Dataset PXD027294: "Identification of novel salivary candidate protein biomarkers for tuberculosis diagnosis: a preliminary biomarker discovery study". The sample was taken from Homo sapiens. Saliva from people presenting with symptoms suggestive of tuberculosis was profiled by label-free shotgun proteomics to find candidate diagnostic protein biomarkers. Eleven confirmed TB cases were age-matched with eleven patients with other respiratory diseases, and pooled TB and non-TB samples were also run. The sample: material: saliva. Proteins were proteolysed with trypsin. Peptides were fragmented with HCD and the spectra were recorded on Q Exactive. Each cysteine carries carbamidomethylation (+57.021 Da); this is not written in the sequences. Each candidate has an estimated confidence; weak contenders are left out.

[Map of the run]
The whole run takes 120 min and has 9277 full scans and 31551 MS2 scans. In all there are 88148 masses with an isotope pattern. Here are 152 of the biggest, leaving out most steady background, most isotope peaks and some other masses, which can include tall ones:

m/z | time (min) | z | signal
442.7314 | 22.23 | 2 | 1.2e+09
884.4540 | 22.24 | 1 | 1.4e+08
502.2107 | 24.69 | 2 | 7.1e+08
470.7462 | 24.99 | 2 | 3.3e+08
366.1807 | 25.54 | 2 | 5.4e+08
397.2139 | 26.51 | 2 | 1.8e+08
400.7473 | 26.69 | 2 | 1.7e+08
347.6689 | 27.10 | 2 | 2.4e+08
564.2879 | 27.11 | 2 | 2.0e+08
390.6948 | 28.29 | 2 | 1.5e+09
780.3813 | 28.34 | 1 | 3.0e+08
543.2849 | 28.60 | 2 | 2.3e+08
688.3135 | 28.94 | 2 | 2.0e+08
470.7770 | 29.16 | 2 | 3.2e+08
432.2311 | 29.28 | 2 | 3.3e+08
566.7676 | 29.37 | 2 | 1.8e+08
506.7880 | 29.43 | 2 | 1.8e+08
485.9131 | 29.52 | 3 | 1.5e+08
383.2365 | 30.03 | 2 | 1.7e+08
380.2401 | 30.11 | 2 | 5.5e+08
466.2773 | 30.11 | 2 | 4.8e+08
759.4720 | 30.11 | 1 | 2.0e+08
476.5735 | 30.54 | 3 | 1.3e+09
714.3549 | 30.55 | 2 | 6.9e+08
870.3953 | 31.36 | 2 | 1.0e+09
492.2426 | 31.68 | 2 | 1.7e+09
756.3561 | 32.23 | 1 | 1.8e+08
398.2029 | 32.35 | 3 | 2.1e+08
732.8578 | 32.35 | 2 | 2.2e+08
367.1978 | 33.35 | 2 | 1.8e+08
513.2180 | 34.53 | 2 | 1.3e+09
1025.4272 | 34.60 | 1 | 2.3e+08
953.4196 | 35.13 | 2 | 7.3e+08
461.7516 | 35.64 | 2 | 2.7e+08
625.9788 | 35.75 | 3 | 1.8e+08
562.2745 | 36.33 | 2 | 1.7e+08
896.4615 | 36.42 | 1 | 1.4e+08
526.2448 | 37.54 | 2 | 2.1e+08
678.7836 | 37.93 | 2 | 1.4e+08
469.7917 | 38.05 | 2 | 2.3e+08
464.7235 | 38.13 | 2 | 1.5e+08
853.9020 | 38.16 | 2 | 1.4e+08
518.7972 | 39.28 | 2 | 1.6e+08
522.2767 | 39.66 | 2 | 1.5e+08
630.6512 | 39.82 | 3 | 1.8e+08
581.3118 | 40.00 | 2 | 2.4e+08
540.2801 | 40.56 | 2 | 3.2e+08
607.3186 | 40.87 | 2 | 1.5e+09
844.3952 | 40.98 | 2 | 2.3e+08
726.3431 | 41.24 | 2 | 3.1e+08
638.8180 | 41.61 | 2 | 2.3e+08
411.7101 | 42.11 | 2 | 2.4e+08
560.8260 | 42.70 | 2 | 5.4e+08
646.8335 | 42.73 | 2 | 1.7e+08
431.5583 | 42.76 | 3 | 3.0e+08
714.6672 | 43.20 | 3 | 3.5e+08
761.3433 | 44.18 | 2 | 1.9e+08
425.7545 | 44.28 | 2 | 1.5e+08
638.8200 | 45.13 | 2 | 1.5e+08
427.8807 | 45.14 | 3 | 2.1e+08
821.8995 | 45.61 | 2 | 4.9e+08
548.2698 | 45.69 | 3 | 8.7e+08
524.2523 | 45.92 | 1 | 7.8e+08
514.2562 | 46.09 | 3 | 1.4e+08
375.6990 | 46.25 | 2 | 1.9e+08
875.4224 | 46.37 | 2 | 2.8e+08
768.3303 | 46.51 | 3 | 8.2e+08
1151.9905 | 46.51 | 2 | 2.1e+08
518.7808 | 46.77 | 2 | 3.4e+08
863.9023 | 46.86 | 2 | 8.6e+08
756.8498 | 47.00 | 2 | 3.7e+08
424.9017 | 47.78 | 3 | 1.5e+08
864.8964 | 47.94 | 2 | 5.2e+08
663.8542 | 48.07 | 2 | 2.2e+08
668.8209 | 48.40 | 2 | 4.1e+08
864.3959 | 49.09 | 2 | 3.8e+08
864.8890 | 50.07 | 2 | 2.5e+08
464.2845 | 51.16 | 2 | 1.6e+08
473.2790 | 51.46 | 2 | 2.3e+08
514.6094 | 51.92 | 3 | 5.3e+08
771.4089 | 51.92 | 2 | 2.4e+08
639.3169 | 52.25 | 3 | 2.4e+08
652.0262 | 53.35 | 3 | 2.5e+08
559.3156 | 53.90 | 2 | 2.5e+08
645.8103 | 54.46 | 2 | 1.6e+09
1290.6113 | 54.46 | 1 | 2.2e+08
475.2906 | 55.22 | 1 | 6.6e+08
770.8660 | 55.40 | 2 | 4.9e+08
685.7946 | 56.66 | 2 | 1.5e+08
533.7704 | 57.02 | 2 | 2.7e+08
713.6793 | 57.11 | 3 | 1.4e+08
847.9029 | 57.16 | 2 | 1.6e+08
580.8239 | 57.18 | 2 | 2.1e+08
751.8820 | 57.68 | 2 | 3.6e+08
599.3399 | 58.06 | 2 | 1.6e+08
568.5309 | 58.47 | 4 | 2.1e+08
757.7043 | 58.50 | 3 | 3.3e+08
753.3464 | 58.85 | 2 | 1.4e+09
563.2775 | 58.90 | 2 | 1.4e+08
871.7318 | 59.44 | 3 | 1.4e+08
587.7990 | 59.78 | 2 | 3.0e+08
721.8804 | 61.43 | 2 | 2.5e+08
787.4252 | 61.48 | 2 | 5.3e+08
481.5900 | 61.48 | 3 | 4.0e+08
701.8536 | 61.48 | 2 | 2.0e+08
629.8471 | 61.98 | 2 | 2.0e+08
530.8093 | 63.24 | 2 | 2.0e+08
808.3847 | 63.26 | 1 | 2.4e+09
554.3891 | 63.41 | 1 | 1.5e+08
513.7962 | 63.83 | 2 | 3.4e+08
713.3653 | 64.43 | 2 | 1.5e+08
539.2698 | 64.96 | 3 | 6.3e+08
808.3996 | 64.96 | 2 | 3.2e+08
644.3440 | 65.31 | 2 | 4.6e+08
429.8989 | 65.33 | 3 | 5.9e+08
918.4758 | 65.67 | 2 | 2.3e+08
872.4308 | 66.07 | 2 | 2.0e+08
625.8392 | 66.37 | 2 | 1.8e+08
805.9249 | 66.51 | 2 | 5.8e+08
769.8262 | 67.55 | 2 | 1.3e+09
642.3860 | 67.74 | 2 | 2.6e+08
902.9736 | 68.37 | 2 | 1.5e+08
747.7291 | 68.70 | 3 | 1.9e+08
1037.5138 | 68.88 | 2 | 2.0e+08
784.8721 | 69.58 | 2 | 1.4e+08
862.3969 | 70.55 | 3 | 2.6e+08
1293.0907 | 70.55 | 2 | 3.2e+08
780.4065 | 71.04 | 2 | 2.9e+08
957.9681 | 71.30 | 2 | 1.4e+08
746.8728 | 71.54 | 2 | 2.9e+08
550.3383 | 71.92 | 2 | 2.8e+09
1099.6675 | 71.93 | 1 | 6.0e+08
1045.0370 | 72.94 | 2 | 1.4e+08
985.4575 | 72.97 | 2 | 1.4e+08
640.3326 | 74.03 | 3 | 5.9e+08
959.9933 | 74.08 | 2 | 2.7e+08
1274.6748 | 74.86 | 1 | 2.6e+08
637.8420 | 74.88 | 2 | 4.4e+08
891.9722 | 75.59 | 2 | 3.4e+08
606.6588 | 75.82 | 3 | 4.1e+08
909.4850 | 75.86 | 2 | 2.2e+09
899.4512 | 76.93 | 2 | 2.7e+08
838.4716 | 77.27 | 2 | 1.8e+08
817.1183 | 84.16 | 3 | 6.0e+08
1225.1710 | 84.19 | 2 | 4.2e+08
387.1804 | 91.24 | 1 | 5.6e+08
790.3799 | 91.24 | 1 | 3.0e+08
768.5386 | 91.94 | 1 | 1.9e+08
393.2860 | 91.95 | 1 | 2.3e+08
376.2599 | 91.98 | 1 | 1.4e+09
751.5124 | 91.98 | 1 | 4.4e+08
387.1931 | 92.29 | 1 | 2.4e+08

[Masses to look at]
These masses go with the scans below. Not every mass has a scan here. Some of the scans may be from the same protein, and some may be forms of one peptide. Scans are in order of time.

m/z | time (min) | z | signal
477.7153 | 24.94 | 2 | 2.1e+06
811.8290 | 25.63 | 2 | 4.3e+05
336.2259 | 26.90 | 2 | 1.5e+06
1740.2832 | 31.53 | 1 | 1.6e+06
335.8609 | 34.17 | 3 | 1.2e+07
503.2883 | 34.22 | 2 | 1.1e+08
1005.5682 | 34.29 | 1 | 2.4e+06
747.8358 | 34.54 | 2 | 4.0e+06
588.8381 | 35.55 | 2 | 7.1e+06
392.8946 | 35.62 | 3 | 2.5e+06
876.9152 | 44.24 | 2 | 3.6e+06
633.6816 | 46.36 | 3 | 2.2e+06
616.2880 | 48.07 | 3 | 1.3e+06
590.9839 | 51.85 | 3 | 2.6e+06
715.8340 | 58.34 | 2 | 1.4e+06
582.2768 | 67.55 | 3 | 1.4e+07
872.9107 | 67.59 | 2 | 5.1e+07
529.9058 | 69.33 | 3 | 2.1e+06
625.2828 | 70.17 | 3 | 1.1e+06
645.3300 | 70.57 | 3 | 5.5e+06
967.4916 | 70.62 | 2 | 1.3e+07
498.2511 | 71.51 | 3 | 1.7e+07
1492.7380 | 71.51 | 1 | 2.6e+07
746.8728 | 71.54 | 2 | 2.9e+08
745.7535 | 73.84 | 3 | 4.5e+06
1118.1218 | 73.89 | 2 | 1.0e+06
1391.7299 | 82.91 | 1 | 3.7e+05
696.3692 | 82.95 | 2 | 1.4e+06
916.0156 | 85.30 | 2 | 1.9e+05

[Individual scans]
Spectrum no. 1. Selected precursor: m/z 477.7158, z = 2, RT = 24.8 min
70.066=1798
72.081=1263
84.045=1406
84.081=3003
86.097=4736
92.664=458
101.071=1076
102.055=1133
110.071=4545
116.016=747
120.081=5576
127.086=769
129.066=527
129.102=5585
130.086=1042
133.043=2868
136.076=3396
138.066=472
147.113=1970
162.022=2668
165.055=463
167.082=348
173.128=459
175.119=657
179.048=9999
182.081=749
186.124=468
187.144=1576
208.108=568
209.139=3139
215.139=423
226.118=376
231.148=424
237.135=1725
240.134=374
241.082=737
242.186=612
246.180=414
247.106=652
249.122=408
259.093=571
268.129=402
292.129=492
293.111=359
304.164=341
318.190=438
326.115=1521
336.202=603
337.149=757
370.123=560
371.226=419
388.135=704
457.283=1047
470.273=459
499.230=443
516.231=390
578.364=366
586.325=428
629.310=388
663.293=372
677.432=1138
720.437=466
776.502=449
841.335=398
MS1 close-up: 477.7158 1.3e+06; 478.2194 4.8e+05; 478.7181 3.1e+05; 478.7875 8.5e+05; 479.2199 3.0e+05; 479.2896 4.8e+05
Top hit: LKEEEFC
Conf.: fairly high
Alternative assignments: none in contention
From: Cystatin-D (CST5, P28325)
Fragment matches:
179.048	y1
120.081	imm. F
86.097	imm. L/I
84.081	imm. K-NH3
133.043	imm. C(cam)
326.115	y2
84.045	imm. E-H2O
102.055	imm. E
388.135	internal-EEE
242.186	b2
370.123	internal-EEE-H2O
371.226	b3
841.335	y6
516.231	internal-KEEE
629.310	b5

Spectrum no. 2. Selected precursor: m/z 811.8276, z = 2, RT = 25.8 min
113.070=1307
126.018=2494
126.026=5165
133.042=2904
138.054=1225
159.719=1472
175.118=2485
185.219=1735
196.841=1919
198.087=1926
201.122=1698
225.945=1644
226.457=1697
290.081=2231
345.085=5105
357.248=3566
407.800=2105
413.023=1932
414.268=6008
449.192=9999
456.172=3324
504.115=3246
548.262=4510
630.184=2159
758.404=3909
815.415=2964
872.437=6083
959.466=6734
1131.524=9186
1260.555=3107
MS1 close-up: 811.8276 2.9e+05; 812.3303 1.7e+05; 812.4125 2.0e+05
Top hit: DSCEGDSGGPLVCNR
Conf.: high
Alternative assignments: none in contention
From: Kallikrein-13 (KLK13, Q9UKR3)
Fragment matches:
449.192	y3
1131.524	y11
959.466	y9
872.437	y8
345.085	b3-H2O
548.262	y4
758.404	y6
1260.555	y12
815.415	y7
133.042	imm. C(cam)
175.118	y1
290.081	internal-CE

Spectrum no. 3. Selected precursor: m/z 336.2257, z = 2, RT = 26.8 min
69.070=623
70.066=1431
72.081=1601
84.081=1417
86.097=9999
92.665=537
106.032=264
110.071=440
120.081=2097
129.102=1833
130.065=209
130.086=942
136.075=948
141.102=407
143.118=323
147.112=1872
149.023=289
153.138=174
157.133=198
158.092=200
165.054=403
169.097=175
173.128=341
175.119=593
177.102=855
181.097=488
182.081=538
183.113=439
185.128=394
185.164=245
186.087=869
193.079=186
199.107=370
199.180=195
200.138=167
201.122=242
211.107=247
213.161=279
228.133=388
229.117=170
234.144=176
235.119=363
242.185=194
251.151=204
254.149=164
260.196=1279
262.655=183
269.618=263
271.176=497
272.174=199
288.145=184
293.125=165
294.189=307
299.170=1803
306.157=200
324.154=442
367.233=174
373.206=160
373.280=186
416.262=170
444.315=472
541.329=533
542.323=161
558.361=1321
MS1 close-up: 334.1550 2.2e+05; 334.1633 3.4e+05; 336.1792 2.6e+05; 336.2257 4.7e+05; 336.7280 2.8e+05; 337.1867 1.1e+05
Top hit: LAGGLLK
Conf.: low
Alternative assignments: ALGGLLK [very low]
From: Protein FAM3B (FAM3B, P58499), if the peptide is right
Fragment matches, taking the likeliest candidate:
86.097	imm. L/I
147.112	y1
129.102	y1-H2O
299.170	b4
84.081	imm. K-NH3
558.361	y6
260.196	y2
130.086	y1-NH3
186.087	internal-AGG
541.329	y6-NH3
271.176	a4
185.128	b2
228.133	internal-GGL
157.133	a2
242.185	y2-H2O
373.280	y3

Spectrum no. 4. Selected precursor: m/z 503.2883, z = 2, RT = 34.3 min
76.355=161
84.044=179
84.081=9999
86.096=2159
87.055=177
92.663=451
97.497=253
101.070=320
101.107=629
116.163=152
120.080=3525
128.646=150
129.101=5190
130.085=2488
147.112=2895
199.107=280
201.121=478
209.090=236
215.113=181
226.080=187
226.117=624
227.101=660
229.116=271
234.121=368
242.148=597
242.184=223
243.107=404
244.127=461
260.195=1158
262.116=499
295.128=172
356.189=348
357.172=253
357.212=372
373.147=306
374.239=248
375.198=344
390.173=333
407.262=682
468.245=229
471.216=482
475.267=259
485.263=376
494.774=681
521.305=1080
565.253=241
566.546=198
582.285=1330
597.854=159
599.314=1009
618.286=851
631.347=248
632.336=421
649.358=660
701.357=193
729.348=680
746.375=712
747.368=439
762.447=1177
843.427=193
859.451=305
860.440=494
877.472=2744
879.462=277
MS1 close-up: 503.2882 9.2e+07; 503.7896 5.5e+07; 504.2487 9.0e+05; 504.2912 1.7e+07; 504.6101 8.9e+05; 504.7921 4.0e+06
Top hit: KDLQNFLK
Conf.: high
Alternative assignments: none in contention
From: Protein S100-A9 (S100A9, P06702)
Fragment matches:
84.081	imm. K-NH3
129.101	y1-H2O
120.080	imm. F
147.112	y1
877.472	y7
130.085	y1-NH3
86.096	imm. L/I
582.285	b5-NH3
762.447	y6
260.195	y2
521.305	y4
599.314	b5
746.375	b6
407.262	y3
494.774	prec-NH3^2
729.348	b6-NH3
227.101	b2-NH3
649.358	y5
101.107	a1
226.117	b2-H2O
242.148	internal-LQ
262.116	internal-NF
860.440	y7-NH3
471.216	internal-DLQN
201.121	internal-DL-CO
244.127	b2
632.336	y5-NH3
243.107	internal-QN
485.263	b4
357.212	b3
234.121	internal-NF-CO
356.189	internal-LQN
375.198	internal-NFL
390.173	internal-QNF
101.070	imm. Q
859.451	b7
229.116	internal-DL
357.172	internal-DLQ
468.245	b4-NH3
242.184	y2-H2O
215.113	internal-QN-CO
84.044	imm. Q-NH3
87.055	imm. N

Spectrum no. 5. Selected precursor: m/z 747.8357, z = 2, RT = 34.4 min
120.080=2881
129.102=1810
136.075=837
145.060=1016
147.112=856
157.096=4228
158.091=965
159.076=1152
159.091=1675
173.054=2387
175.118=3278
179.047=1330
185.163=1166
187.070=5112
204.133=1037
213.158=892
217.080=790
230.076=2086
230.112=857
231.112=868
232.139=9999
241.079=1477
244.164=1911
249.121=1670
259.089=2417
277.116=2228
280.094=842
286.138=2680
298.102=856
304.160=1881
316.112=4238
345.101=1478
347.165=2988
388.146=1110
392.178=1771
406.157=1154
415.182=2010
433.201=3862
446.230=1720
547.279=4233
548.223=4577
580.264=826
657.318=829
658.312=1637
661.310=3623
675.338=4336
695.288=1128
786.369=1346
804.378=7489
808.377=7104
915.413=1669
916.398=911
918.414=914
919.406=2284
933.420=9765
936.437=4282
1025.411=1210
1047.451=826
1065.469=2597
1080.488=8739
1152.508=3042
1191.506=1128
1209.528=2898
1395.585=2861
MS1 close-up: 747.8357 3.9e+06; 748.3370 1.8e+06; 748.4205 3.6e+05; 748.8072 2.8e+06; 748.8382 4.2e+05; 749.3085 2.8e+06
Top hit: VGEEFEEQTVDGR
Conf.: high
Alternative assignments: none in contention
From: Cellular retinoic acid-binding protein 2 (CRABP2, P29373)
Fragment matches:
232.139	y2
933.420	y8
1080.488	y9
804.378	y7
187.070	internal-GE
675.338	y6
316.112	internal-GEE
547.279	y5
157.096	b2
175.118	y1
347.165	y3
1209.528	y10
120.080	imm. F
1395.585	y12
286.138	b3
259.089	internal-EE
173.054	internal-DG
277.116	internal-EF
415.182	b4
129.102	a2
446.230	y4
249.121	internal-EF-CO
915.413	y8-H2O
658.312	y6-NH3
241.079	internal-EE-H2O
786.369	y7-H2O
406.157	internal-EEF
159.076	internal-GE-CO
388.146	internal-EEF-H2O
145.060	internal-DG-CO
158.091	y1-NH3
916.398	y8-NH3
230.112	internal-QT
298.102	internal-GEE-H2O

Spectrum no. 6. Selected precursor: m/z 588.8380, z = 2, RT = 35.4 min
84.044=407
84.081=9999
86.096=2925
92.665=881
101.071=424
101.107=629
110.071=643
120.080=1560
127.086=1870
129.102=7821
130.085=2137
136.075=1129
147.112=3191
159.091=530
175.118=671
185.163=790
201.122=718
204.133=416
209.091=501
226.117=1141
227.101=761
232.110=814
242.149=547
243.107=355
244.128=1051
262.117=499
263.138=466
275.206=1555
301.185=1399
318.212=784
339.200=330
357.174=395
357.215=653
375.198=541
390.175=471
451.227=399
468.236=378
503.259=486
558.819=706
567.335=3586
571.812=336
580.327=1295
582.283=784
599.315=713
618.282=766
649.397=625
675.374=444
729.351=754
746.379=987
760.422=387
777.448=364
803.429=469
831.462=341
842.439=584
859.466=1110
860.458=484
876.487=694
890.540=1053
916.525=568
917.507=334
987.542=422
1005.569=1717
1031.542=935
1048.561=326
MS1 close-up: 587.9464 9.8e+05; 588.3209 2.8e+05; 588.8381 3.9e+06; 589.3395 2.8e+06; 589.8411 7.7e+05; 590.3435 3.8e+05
Compared with scan 4, the neutral mass is about 171.10 Da heavier. Recurring here: scan 4's b2, b3, b5, b6, b7 and y1. Moved by the same mass: scan 4's y7 to 1048.561 (y8 here).
Top hit: KDLQNFLK[+43.0058]K
Conf.: fairly high
Alternative assignments: none in contention
From: Protein S100-A9 (S100A9, P06702)
Fragment matches:
84.081	imm. K-NH3
129.102	y1-H2O
147.112	y1
86.096	imm. L/I
130.085	y1-NH3
120.080	imm. F
301.185	y2-NH3
580.327	prec-NH3^2
226.117	b2-H2O
859.466	b7
244.128	b2
746.379	b6
1031.542	y8-NH3
582.283	b5-NH3
318.212	y2
227.101	b2-NH3
729.351	b6-NH3
599.315	b5
357.215	b3
101.107	a1
842.439	b7-NH3
916.525	y7-NH3
375.198	internal-NFL
503.259	internal-LQNF
390.175	internal-QNF
803.429	y6-NH3
675.374	y5-NH3
101.071	imm. Q
84.044	imm. Q-NH3
357.174	internal-DLQ
468.236	b4-NH3
831.462	a7
339.200	b3-H2O
1048.561	y8

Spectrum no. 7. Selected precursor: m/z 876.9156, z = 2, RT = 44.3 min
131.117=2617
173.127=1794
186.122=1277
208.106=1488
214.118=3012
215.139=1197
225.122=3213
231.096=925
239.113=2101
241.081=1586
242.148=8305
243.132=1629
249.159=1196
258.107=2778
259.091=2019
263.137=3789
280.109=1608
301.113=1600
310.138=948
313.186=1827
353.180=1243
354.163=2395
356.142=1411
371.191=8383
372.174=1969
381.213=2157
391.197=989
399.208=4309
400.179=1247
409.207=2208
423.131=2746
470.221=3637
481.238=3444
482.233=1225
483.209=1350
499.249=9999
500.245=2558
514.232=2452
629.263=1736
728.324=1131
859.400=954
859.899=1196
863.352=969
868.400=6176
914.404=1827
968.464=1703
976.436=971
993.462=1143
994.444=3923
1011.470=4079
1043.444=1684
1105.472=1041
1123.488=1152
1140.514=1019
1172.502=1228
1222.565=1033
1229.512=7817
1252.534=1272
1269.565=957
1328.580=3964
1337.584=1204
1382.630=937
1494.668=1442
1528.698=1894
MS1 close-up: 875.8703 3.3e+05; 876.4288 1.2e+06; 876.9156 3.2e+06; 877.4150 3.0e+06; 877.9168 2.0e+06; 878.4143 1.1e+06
Top hit: IQELEEPEER[+0.9840]HTEL
Conf.: fairly high
Alternative assignments: none in contention
From: Cocaine esterase (CES2, O00748)
Fragment matches:
499.249	y4
371.191	b3
242.148	b2
868.400	prec-NH3^2
1011.470	y8
994.444	y8-NH3
481.238	y4-H2O
225.122	b2-NH3
258.107	internal-QE
354.163	b3-NH3
239.113	internal-HT
259.091	internal-EE
372.174	internal-ELE
914.404	y7
968.464	b8
243.132	y2-H2O
241.081	internal-EE-H2O
1494.668	y12-NH3
356.142	internal-EEP
1252.534	y10-NH3
353.180	b3-H2O
1123.488	y9-NH3
993.462	y8-H2O
1140.514	y9
1269.565	y10
1382.630	y11
231.096	internal-TE

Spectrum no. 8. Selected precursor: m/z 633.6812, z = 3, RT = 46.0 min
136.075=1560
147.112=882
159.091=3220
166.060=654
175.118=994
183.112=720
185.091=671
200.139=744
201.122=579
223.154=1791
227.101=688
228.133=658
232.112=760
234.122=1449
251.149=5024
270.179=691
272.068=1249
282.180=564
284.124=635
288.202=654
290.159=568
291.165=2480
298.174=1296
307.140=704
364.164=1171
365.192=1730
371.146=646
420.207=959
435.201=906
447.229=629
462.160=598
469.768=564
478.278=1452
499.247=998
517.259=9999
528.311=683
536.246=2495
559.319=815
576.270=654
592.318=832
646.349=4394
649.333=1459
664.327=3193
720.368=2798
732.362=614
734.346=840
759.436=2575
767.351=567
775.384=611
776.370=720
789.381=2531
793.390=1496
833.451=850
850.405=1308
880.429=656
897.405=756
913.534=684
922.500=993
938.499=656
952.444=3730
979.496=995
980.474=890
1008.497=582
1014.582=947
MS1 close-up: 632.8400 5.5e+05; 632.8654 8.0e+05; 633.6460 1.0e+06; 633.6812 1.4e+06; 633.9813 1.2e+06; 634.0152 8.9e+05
Top hit: KGDVKPLAEQIAITAGCK
Conf.: high
Alternative assignments: none in contention
From: Liver carboxylesterase 1 (CES1, P23141)
Fragment matches:
720.368	y7
759.436	b15-H2O^2
536.246	y5
649.333	y6
364.164	y3
435.201	y4
147.112	y1
833.451	y8
307.140	y2
528.311	b5
284.124	b3-NH3
469.768	b9^2

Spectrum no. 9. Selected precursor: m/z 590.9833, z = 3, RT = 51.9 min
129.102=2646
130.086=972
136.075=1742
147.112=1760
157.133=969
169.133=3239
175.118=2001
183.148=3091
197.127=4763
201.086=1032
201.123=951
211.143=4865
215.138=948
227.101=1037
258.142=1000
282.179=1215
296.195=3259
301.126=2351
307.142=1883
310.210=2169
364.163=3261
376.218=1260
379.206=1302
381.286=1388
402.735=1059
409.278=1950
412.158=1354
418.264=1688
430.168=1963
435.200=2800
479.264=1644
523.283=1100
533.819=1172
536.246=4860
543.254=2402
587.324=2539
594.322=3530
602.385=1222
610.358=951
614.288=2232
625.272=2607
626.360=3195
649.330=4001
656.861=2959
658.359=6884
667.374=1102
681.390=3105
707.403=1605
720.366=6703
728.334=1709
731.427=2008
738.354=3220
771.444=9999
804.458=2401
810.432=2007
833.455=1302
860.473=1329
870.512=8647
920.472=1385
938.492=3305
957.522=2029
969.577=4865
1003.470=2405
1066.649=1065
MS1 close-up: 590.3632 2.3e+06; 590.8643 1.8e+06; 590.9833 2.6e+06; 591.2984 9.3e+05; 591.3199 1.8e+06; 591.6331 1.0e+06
Against scan 8, this peptide measures about 128.09 Da lighter. Shared peaks include scan 8's y1, y2, y3, y4, y5, y6, y7 and y8.
Top hit: GDVKPLAEQIAITAGCK
Conf.: high
Alternative assignments: none in contention
From: Liver carboxylesterase 1 (CES1, P23141)
Fragment matches:
720.366	y7
536.246	y5
649.330	y6
938.492	b9
364.163	y3
681.390	b7
435.200	y4
129.102	y1-H2O
810.432	b8
307.142	y2
147.112	y1
479.264	b5-H2O
920.472	b9-H2O
833.455	y8
282.179	internal-PLA
130.086	y1-NH3
610.358	b6
Likely interfering peptide: LPVVLANGQIR (2+), giving y1 175.118, b2 211.143, b3 310.210, b4 409.278, y5 587.324, y6 658.359, y7 771.444, y8 870.512, y9 969.577

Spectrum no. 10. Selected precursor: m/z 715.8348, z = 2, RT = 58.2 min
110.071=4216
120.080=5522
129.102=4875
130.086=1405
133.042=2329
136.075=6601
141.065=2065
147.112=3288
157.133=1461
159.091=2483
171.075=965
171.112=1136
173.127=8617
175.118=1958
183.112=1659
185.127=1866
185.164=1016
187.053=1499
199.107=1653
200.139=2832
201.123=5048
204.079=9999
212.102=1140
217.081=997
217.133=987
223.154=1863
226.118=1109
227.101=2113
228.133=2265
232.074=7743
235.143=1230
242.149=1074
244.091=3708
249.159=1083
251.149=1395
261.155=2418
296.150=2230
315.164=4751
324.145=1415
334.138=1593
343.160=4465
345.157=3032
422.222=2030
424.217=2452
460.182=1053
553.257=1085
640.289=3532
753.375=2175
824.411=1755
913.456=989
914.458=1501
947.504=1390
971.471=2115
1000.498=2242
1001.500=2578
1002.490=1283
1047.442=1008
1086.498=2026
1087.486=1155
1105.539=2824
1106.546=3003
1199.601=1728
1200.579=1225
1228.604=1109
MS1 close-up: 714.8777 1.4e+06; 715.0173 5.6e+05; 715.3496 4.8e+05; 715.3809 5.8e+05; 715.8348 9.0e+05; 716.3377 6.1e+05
Top hit: CALDFAISEYNK
Conf.: high
Alternative assignments: none in contention
From: Cystatin-D (CST5, P28325)
Fragment matches:
204.079	a2
232.074	b2
136.075	imm. Y
120.080	imm. F
129.102	y1-H2O
640.289	y5
147.112	y1
345.157	b3
424.217	y3
261.155	y2
133.042	a1
753.375	y6
971.471	y8
1086.498	y9
824.411	y7
1199.601	y10
334.138	internal-DFA
130.086	y1-NH3
553.257	y4
460.182	b4

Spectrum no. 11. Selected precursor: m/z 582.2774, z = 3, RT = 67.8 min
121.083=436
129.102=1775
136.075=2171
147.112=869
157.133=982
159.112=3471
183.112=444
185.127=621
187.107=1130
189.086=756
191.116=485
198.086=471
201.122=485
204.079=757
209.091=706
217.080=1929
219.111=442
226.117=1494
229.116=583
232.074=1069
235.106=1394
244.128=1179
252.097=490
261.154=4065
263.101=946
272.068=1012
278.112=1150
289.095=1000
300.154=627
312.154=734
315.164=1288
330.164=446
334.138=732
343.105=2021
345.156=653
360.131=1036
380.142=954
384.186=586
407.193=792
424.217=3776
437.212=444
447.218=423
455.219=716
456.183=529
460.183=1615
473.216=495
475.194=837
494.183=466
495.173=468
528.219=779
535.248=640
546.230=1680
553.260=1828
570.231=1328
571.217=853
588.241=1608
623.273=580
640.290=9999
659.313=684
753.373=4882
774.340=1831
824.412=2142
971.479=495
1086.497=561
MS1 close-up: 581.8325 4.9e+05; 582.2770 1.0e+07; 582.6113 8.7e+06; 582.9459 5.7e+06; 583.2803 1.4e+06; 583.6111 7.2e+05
Compared with scan 10, this peptide measures about 314.16 Da heavier. The peaks in common include that scan's y2, y3, y4, y5, y6, y7, y8 and y9. Shifted by that mass: scan 10's b2 to 546.230 (b5 here), b3 to 659.313 (b6 here), b4 to 774.340 (b7 here).
Top hit: SVQCALDFAISEYNK
Conf.: high
Alternative assignments: none in contention
From: Cystatin-D (CST5, P28325)
Fragment matches:
640.290	y5
753.373	y6
261.154	y2
424.217	y3
159.112	a2
136.075	imm. Y
824.412	y7
217.080	internal-SE
774.340	b7
553.260	y4
129.102	y1-H2O
546.230	b5
460.183	internal-CALD
235.106	internal-DF-CO
315.164	b3
244.128	y2-NH3
278.112	internal-YN
187.107	b2
232.074	internal-CA
360.131	internal-QCA
289.095	internal-QC
157.133	internal-AL-CO
380.142	internal-SEY
263.101	internal-DF
147.112	y1
475.194	b4
407.193	y3-NH3
528.219	b5-H2O
204.079	internal-CA-CO
189.086	internal-SE-CO
312.154	internal-ISE-H2O
334.138	internal-DFA
659.313	b6
345.156	internal-CAL
535.248	y4-H2O
300.154	internal-ALD
185.127	internal-AL
229.116	internal-LD
1086.497	y9
473.216	internal-QCAL
971.479	y8
201.122	internal-IS
191.116	internal-FA-CO
494.183	internal-SEYN
330.164	internal-ISE
183.112	internal-IS-H2O
219.111	internal-FA
447.218	internal-ALDF

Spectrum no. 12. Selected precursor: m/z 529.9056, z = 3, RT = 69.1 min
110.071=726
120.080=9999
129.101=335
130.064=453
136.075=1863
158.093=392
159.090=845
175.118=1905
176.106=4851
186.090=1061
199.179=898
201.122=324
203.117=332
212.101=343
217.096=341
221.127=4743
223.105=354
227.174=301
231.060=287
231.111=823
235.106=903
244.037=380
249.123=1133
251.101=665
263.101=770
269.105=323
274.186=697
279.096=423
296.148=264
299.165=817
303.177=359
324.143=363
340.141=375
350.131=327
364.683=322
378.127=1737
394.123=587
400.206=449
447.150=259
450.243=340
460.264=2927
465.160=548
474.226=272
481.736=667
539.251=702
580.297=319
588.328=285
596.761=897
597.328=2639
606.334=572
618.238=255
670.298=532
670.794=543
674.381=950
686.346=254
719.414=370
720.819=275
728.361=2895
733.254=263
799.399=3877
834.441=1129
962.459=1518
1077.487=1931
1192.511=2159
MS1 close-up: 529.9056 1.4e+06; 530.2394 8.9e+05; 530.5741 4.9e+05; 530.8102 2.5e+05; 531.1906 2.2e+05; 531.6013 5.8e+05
Top hit: FTFDDYAMHWVR
Conf.: high
Alternative assignments: none in contention
From: Immunoglobulin heavy variable 3-43D (IGHV3-43D, P0DP04) (or a close relative)
Fragment matches:
120.080	imm. F
221.127	a2
799.399	y6
460.264	y3
728.361	y5
597.328	y4
1192.511	y9
1077.487	y8
175.118	y1
136.075	imm. Y
378.127	internal-FDD
962.459	y7
249.123	b2
235.106	internal-YA
596.761	y9^2
159.090	imm. W
231.111	b2-H2O
299.165	y4^2
263.101	internal-FD
110.071	imm. H
539.251	y8^2
274.186	y2
481.736	y7^2
251.101	internal-DY-CO
394.123	internal-DDY
465.160	internal-DDYA
670.794	y10^2 iso1
670.298	y10^2
400.206	y6^2
279.096	internal-DY
158.093	y1-NH3
340.141	internal-AMH
324.143	internal-HW
350.131	internal-DYA
269.105	internal-MH
364.683	y5^2
580.297	y4-NH3
231.060	internal-DD
720.819	y11^2
296.148	internal-HW-CO

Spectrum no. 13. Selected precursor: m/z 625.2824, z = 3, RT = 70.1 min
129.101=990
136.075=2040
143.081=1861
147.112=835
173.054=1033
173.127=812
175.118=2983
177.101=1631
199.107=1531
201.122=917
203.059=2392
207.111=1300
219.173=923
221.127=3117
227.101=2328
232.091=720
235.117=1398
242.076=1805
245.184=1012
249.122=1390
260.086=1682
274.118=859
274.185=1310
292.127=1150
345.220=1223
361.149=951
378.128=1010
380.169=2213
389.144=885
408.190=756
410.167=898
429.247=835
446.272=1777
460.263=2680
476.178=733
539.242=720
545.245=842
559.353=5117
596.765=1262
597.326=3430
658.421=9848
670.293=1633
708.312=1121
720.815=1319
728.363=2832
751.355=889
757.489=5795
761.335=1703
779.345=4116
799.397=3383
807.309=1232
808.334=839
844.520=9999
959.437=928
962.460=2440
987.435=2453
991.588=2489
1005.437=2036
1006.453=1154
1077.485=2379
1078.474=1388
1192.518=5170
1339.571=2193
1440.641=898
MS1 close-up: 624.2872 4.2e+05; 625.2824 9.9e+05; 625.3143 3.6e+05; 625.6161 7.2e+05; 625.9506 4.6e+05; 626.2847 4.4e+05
Against scan 12, the neutral mass is about 286.13 Da heavier. The peaks in common include that scan's y6, y7, y8, y8^2, y9, y9^2, y10^2 and y11^2.
Top hit: AASGFTFDDYAMHWVR
Conf.: high
Alternative assignments: none in contention
From: Immunoglobulin heavy variable 3-43D (IGHV3-43D, P0DP04) (or a close relative)
Fragment matches:
1192.518	y9
597.326	y4
799.397	y6
175.118	y1
728.363	y5
460.263	y3
962.460	y7
1077.485	y8
1339.571	y10
136.075	imm. Y
143.081	b2
670.293	y10^2
720.815	y11^2
274.185	y2
596.765	y9^2
292.127	internal-SGF
378.128	internal-FDD
1440.641	y11
274.118	internal-SGF-H2O
539.242	y8^2

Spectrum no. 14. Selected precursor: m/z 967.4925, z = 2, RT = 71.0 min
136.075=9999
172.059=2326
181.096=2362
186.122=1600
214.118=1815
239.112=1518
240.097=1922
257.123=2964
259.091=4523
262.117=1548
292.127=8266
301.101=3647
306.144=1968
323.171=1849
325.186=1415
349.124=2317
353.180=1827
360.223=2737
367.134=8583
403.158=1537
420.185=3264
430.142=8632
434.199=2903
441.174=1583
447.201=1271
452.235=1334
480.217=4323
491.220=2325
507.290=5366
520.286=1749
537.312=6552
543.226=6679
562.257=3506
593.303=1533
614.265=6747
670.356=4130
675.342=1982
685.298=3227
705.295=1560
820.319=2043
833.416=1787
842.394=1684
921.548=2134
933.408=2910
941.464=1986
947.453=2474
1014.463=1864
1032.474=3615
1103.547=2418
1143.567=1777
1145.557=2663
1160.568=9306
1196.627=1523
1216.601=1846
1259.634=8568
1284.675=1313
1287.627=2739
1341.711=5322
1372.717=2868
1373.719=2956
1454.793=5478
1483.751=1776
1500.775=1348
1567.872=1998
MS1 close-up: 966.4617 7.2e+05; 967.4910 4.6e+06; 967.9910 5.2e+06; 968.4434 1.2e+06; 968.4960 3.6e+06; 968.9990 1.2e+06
Top hit: AAYQQIVGGVNYYFNVK
Conf.: high
Alternative assignments: none in contention
From: Cystatin-D (CST5, P28325)
Fragment matches:
136.075	imm. Y
1160.568	y10
1259.634	y11
507.290	y4
670.356	y5
562.257	b5
420.185	internal-YQQ
1373.719	y12 iso1
434.199	b4
1372.717	y12
360.223	y3
947.453	y7
1103.547	y9
491.220	internal-AYQQ
675.342	b6
306.144	b3
214.118	internal-VGG
833.416	y6
1483.751	y13-NH3
441.174	internal-NYY
1500.775	y13

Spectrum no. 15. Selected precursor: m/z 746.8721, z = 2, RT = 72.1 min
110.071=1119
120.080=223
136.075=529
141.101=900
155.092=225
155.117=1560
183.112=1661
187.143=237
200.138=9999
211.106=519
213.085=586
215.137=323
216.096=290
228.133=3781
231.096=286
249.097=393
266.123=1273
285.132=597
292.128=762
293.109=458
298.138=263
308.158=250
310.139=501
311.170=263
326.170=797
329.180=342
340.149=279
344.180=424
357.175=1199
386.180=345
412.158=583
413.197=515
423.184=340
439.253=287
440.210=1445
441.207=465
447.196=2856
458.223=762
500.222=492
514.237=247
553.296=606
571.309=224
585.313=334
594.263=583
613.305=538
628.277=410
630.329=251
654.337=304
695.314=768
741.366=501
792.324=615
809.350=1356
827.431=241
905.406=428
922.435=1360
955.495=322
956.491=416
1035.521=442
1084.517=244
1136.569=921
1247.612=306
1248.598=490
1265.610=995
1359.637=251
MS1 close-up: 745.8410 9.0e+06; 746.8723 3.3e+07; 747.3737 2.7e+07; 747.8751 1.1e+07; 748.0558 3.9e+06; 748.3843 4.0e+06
Top hit: NIETIINTFHQY
Conf.: high
Alternative assignments: none in contention
From: Protein S100-A9 (S100A9, P06702)
Fragment matches:
200.138	a2
228.133	b2
447.196	y3
440.210	b4-H2O
922.435	y7
809.350	y6
266.123	internal-HQ
357.175	b3
110.071	imm. H
1265.610	y10
1136.569	y9
326.170	internal-IET-H2O
695.314	y5
458.223	b4
292.128	y2-H2O
792.324	y6-NH3
553.296	b5-H2O
285.132	internal-FH
213.085	internal-ET-H2O
594.263	y4
136.075	imm. Y
211.106	b2-NH3
310.139	y2
500.222	internal-NTFH
293.109	y2-NH3
1035.521	y8
905.406	y7-NH3
344.180	internal-IET
386.180	internal-TFH
329.180	a3
215.137	internal-TI
216.096	internal-NT
231.096	internal-ET
340.149	b3-NH3
514.237	internal-TFHQ
187.143	internal-TI-CO
571.309	b5
120.080	imm. F

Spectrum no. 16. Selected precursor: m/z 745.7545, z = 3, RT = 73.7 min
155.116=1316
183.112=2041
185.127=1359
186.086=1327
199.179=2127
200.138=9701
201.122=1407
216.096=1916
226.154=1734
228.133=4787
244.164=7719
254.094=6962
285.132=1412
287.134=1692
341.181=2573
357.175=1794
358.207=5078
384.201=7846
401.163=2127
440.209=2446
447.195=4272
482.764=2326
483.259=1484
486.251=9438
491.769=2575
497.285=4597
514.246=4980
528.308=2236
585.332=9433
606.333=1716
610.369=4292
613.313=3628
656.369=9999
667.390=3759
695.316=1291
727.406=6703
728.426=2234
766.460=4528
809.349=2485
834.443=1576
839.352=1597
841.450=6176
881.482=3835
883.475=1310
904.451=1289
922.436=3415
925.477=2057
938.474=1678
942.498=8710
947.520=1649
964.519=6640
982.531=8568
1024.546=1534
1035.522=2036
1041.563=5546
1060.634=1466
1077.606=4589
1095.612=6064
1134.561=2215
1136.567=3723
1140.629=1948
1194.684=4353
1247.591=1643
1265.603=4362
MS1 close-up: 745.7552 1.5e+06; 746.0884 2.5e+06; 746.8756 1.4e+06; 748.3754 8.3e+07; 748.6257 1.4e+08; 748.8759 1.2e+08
Top hit: VFHLLGVDTLVVTNAAGGLNPK
Conf.: high
Alternative assignments: none in contention
From: Purine nucleoside phosphorylase (PNP, P00491)
Fragment matches:
656.369	y7
200.138	internal-LN-CO
585.332	y6
942.498	y10
982.531	b9
384.201	b3
244.164	y2
727.406	y8
964.519	b9-H2O
841.450	y9
1095.612	b10
1041.563	y11
358.207	y3
228.133	internal-LN
497.285	b4
1077.606	b10-H2O
766.460	b7
1194.684	b11
610.369	b5
881.482	b8
667.390	b6
491.769	b9^2
341.181	y3-NH3
482.764	b9-H2O^2
528.308	y5
925.477	y10-NH3
183.112	internal-VT-H2O
1140.629	y12
216.096	internal-TN
226.154	y2-H2O
287.134	internal-TNA
1024.546	y11-NH3
285.132	internal-FH
201.122	internal-VT
186.086	internal-NA

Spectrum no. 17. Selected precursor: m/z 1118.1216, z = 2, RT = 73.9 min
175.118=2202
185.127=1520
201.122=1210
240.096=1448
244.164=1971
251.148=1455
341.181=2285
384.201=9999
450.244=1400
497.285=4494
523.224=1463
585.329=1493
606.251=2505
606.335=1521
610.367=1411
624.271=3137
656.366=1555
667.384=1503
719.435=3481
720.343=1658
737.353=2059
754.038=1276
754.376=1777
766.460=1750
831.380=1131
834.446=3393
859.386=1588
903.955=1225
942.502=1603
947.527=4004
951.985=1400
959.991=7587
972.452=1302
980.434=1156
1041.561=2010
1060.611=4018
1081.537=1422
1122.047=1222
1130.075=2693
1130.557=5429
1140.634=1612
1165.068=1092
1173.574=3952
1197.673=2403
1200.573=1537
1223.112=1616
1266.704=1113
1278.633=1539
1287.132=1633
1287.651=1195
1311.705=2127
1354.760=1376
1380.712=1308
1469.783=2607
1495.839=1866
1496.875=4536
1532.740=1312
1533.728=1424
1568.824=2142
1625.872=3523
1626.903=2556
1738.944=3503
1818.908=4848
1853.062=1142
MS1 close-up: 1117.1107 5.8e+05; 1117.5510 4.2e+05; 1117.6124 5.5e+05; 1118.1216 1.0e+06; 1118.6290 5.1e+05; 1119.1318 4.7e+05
Same neutral mass as scan 16, in a different charge state and at about the same time. The peaks in common include scan 16's b6, b7, y2, y6, y7, y10, y11 and y12.
Top hit: VFHLLGVDTLVVTNAAGGLNPK
Conf.: high
Alternative assignments: none in contention
From: Purine nucleoside phosphorylase (PNP, P00491)
Fragment matches:
384.201	b3
497.285	b4
1625.872	y17
1738.944	y18
1469.783	y15
341.181	y3-NH3
1041.561	y11
244.164	y2
766.460	b7
1140.634	y12
942.502	y10
656.366	y7
667.384	b6
585.329	y6
610.367	b5
1354.760	y14

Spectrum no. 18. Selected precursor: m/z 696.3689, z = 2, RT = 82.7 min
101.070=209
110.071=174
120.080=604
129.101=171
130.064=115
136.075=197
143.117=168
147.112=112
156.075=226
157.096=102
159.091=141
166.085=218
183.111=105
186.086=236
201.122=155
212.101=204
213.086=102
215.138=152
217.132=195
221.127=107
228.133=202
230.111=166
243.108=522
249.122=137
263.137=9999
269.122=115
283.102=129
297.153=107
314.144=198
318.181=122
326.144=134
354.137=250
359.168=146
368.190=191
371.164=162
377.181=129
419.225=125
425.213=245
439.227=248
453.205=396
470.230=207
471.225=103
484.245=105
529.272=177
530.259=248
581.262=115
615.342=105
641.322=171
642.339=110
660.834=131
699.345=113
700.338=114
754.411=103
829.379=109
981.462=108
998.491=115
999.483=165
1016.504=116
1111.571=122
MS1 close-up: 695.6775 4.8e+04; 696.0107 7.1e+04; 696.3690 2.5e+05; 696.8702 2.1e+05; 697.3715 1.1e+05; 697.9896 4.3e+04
Top hit: GANAGVQTFLGIPF
Conf.: high
Alternative assignments: none in contention
From: Cocaine esterase (CES2, O00748)
Fragment matches:
263.137	y2
120.080	imm. F
243.108	b3
453.205	b6-NH3
354.137	b5-NH3
186.086	internal-AN
166.085	y1
101.070	a2
470.230	b6
212.101	internal-QT-H2O
228.133	internal-VQ
314.144	b4
129.101	internal-GV-CO
230.111	internal-QT
999.483	b11-NH3
371.164	b5
359.168	internal-QTF-H2O
249.122	internal-TF
377.181	internal-QTF
419.225	internal-TFLG
1111.571	b12-H2O
318.181	internal-FLG
1016.504	b11
581.262	b7-NH3
998.491	b11-H2O
699.345	b8
829.379	b9-NH3
221.127	internal-TF-CO
157.096	internal-GV

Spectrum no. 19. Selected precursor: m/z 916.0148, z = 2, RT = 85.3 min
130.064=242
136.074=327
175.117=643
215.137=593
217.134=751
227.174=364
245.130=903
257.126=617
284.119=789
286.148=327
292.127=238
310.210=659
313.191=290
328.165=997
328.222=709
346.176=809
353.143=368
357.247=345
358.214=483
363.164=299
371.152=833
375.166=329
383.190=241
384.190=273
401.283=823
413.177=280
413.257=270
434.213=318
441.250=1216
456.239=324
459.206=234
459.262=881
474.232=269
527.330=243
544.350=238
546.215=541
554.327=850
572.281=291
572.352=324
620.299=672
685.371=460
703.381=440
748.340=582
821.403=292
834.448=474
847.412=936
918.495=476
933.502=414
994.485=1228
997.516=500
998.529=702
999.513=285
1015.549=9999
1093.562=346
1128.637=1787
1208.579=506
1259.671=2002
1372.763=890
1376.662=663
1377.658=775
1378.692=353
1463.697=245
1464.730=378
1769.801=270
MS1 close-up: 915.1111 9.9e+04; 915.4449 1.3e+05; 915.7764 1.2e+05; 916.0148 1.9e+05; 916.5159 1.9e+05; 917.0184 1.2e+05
Top hit: MLTLLMLPPTFGDLLR
Conf.: high
Alternative assignments: none in contention
From: Cocaine esterase (CES2, O00748)
Fragment matches:
1015.549	y9
1259.671	y11
1128.637	y10
441.250	b4-H2O
328.165	b3-H2O
245.130	b2
1372.763	y12
459.262	b4
554.327	b5-H2O
401.283	y3
346.176	b3
217.134	a2
328.222	internal-LTL
998.529	y9-NH3
310.210	internal-LTL-H2O
175.117	y1
215.137	internal-LT
358.214	internal-LLM
918.495	y8
685.371	b6-H2O
703.381	b6
227.174	internal-LL

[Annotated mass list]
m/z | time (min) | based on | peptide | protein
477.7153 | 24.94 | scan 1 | LKEEEFC | CST5
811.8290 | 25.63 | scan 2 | DSCEGDSGGPLVCNR | KLK13
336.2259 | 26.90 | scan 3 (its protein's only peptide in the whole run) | LAGGLLK (uncertain) | FAM3B, if the peptide is right (rests on one peptide)
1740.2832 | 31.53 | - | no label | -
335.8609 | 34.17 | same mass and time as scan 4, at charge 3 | KDLQNFLK | S100A9
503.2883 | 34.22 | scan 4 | KDLQNFLK | S100A9
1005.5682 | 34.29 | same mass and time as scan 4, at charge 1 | KDLQNFLK | S100A9
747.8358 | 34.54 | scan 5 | VGEEFEEQTVDGR | CRABP2
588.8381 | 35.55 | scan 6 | KDLQNFLK[+43.0058]K | S100A9
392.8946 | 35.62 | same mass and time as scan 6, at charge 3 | KDLQNFLK[+43.0058]K | S100A9
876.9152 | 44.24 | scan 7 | IQELEEPEER[+0.9840]HTEL | CES2
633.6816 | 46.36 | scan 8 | KGDVKPLAEQIAITAGCK | CES1
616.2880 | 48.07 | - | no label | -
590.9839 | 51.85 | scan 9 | GDVKPLAEQIAITAGCK | CES1
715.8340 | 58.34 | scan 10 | CALDFAISEYNK | CST5
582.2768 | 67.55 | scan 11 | SVQCALDFAISEYNK | CST5
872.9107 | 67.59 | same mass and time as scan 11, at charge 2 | SVQCALDFAISEYNK | CST5
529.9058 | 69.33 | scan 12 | FTFDDYAMHWVR | IGHV3-43D (or a close relative)
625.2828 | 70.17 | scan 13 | AASGFTFDDYAMHWVR | IGHV3-43D (or a close relative)
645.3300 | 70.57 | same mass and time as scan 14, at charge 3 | AAYQQIVGGVNYYFNVK | CST5
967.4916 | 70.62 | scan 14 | AAYQQIVGGVNYYFNVK | CST5
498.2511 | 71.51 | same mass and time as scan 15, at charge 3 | NIETIINTFHQY | S100A9
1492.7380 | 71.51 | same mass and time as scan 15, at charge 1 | NIETIINTFHQY | S100A9
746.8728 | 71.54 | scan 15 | NIETIINTFHQY | S100A9
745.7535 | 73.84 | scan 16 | VFHLLGVDTLVVTNAAGGLNPK | PNP
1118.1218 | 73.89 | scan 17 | VFHLLGVDTLVVTNAAGGLNPK | PNP
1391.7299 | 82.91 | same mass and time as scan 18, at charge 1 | GANAGVQTFLGIPF | CES2
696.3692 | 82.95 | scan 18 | GANAGVQTFLGIPF | CES2
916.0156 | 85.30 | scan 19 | MLTLLMLPPTFGDLLR | CES2

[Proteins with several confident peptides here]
- Scans 1, 10, 11 and 14: 4 peptides of Cystatin-D (CST5, P28325). These scans cover residues 43-57, 73-89 and 113-119 of its 142 residues.
- Scans 4, 6 and 15: 3 peptides of Protein S100-A9 (S100A9, P06702). These scans cover residues 11-22 and 43-51 of its 114 residues.
- Scans 7, 18 and 19: 3 peptides of Cocaine esterase (CES2, O00748). These scans cover residues 50-63, 375-390 and 546-559 of its 559 residues.
- Scans 8 and 9: 2 peptides of Liver carboxylesterase 1 (CES1, P23141). These scans cover residues 258-275 of its 567 residues.
- Scans 12 and 13: 2 peptides of Immunoglobulin heavy variable 3-43D (IGHV3-43D, P0DP04). These scans cover residues 42-57 of its 118 residues. Each could also come from a close relative.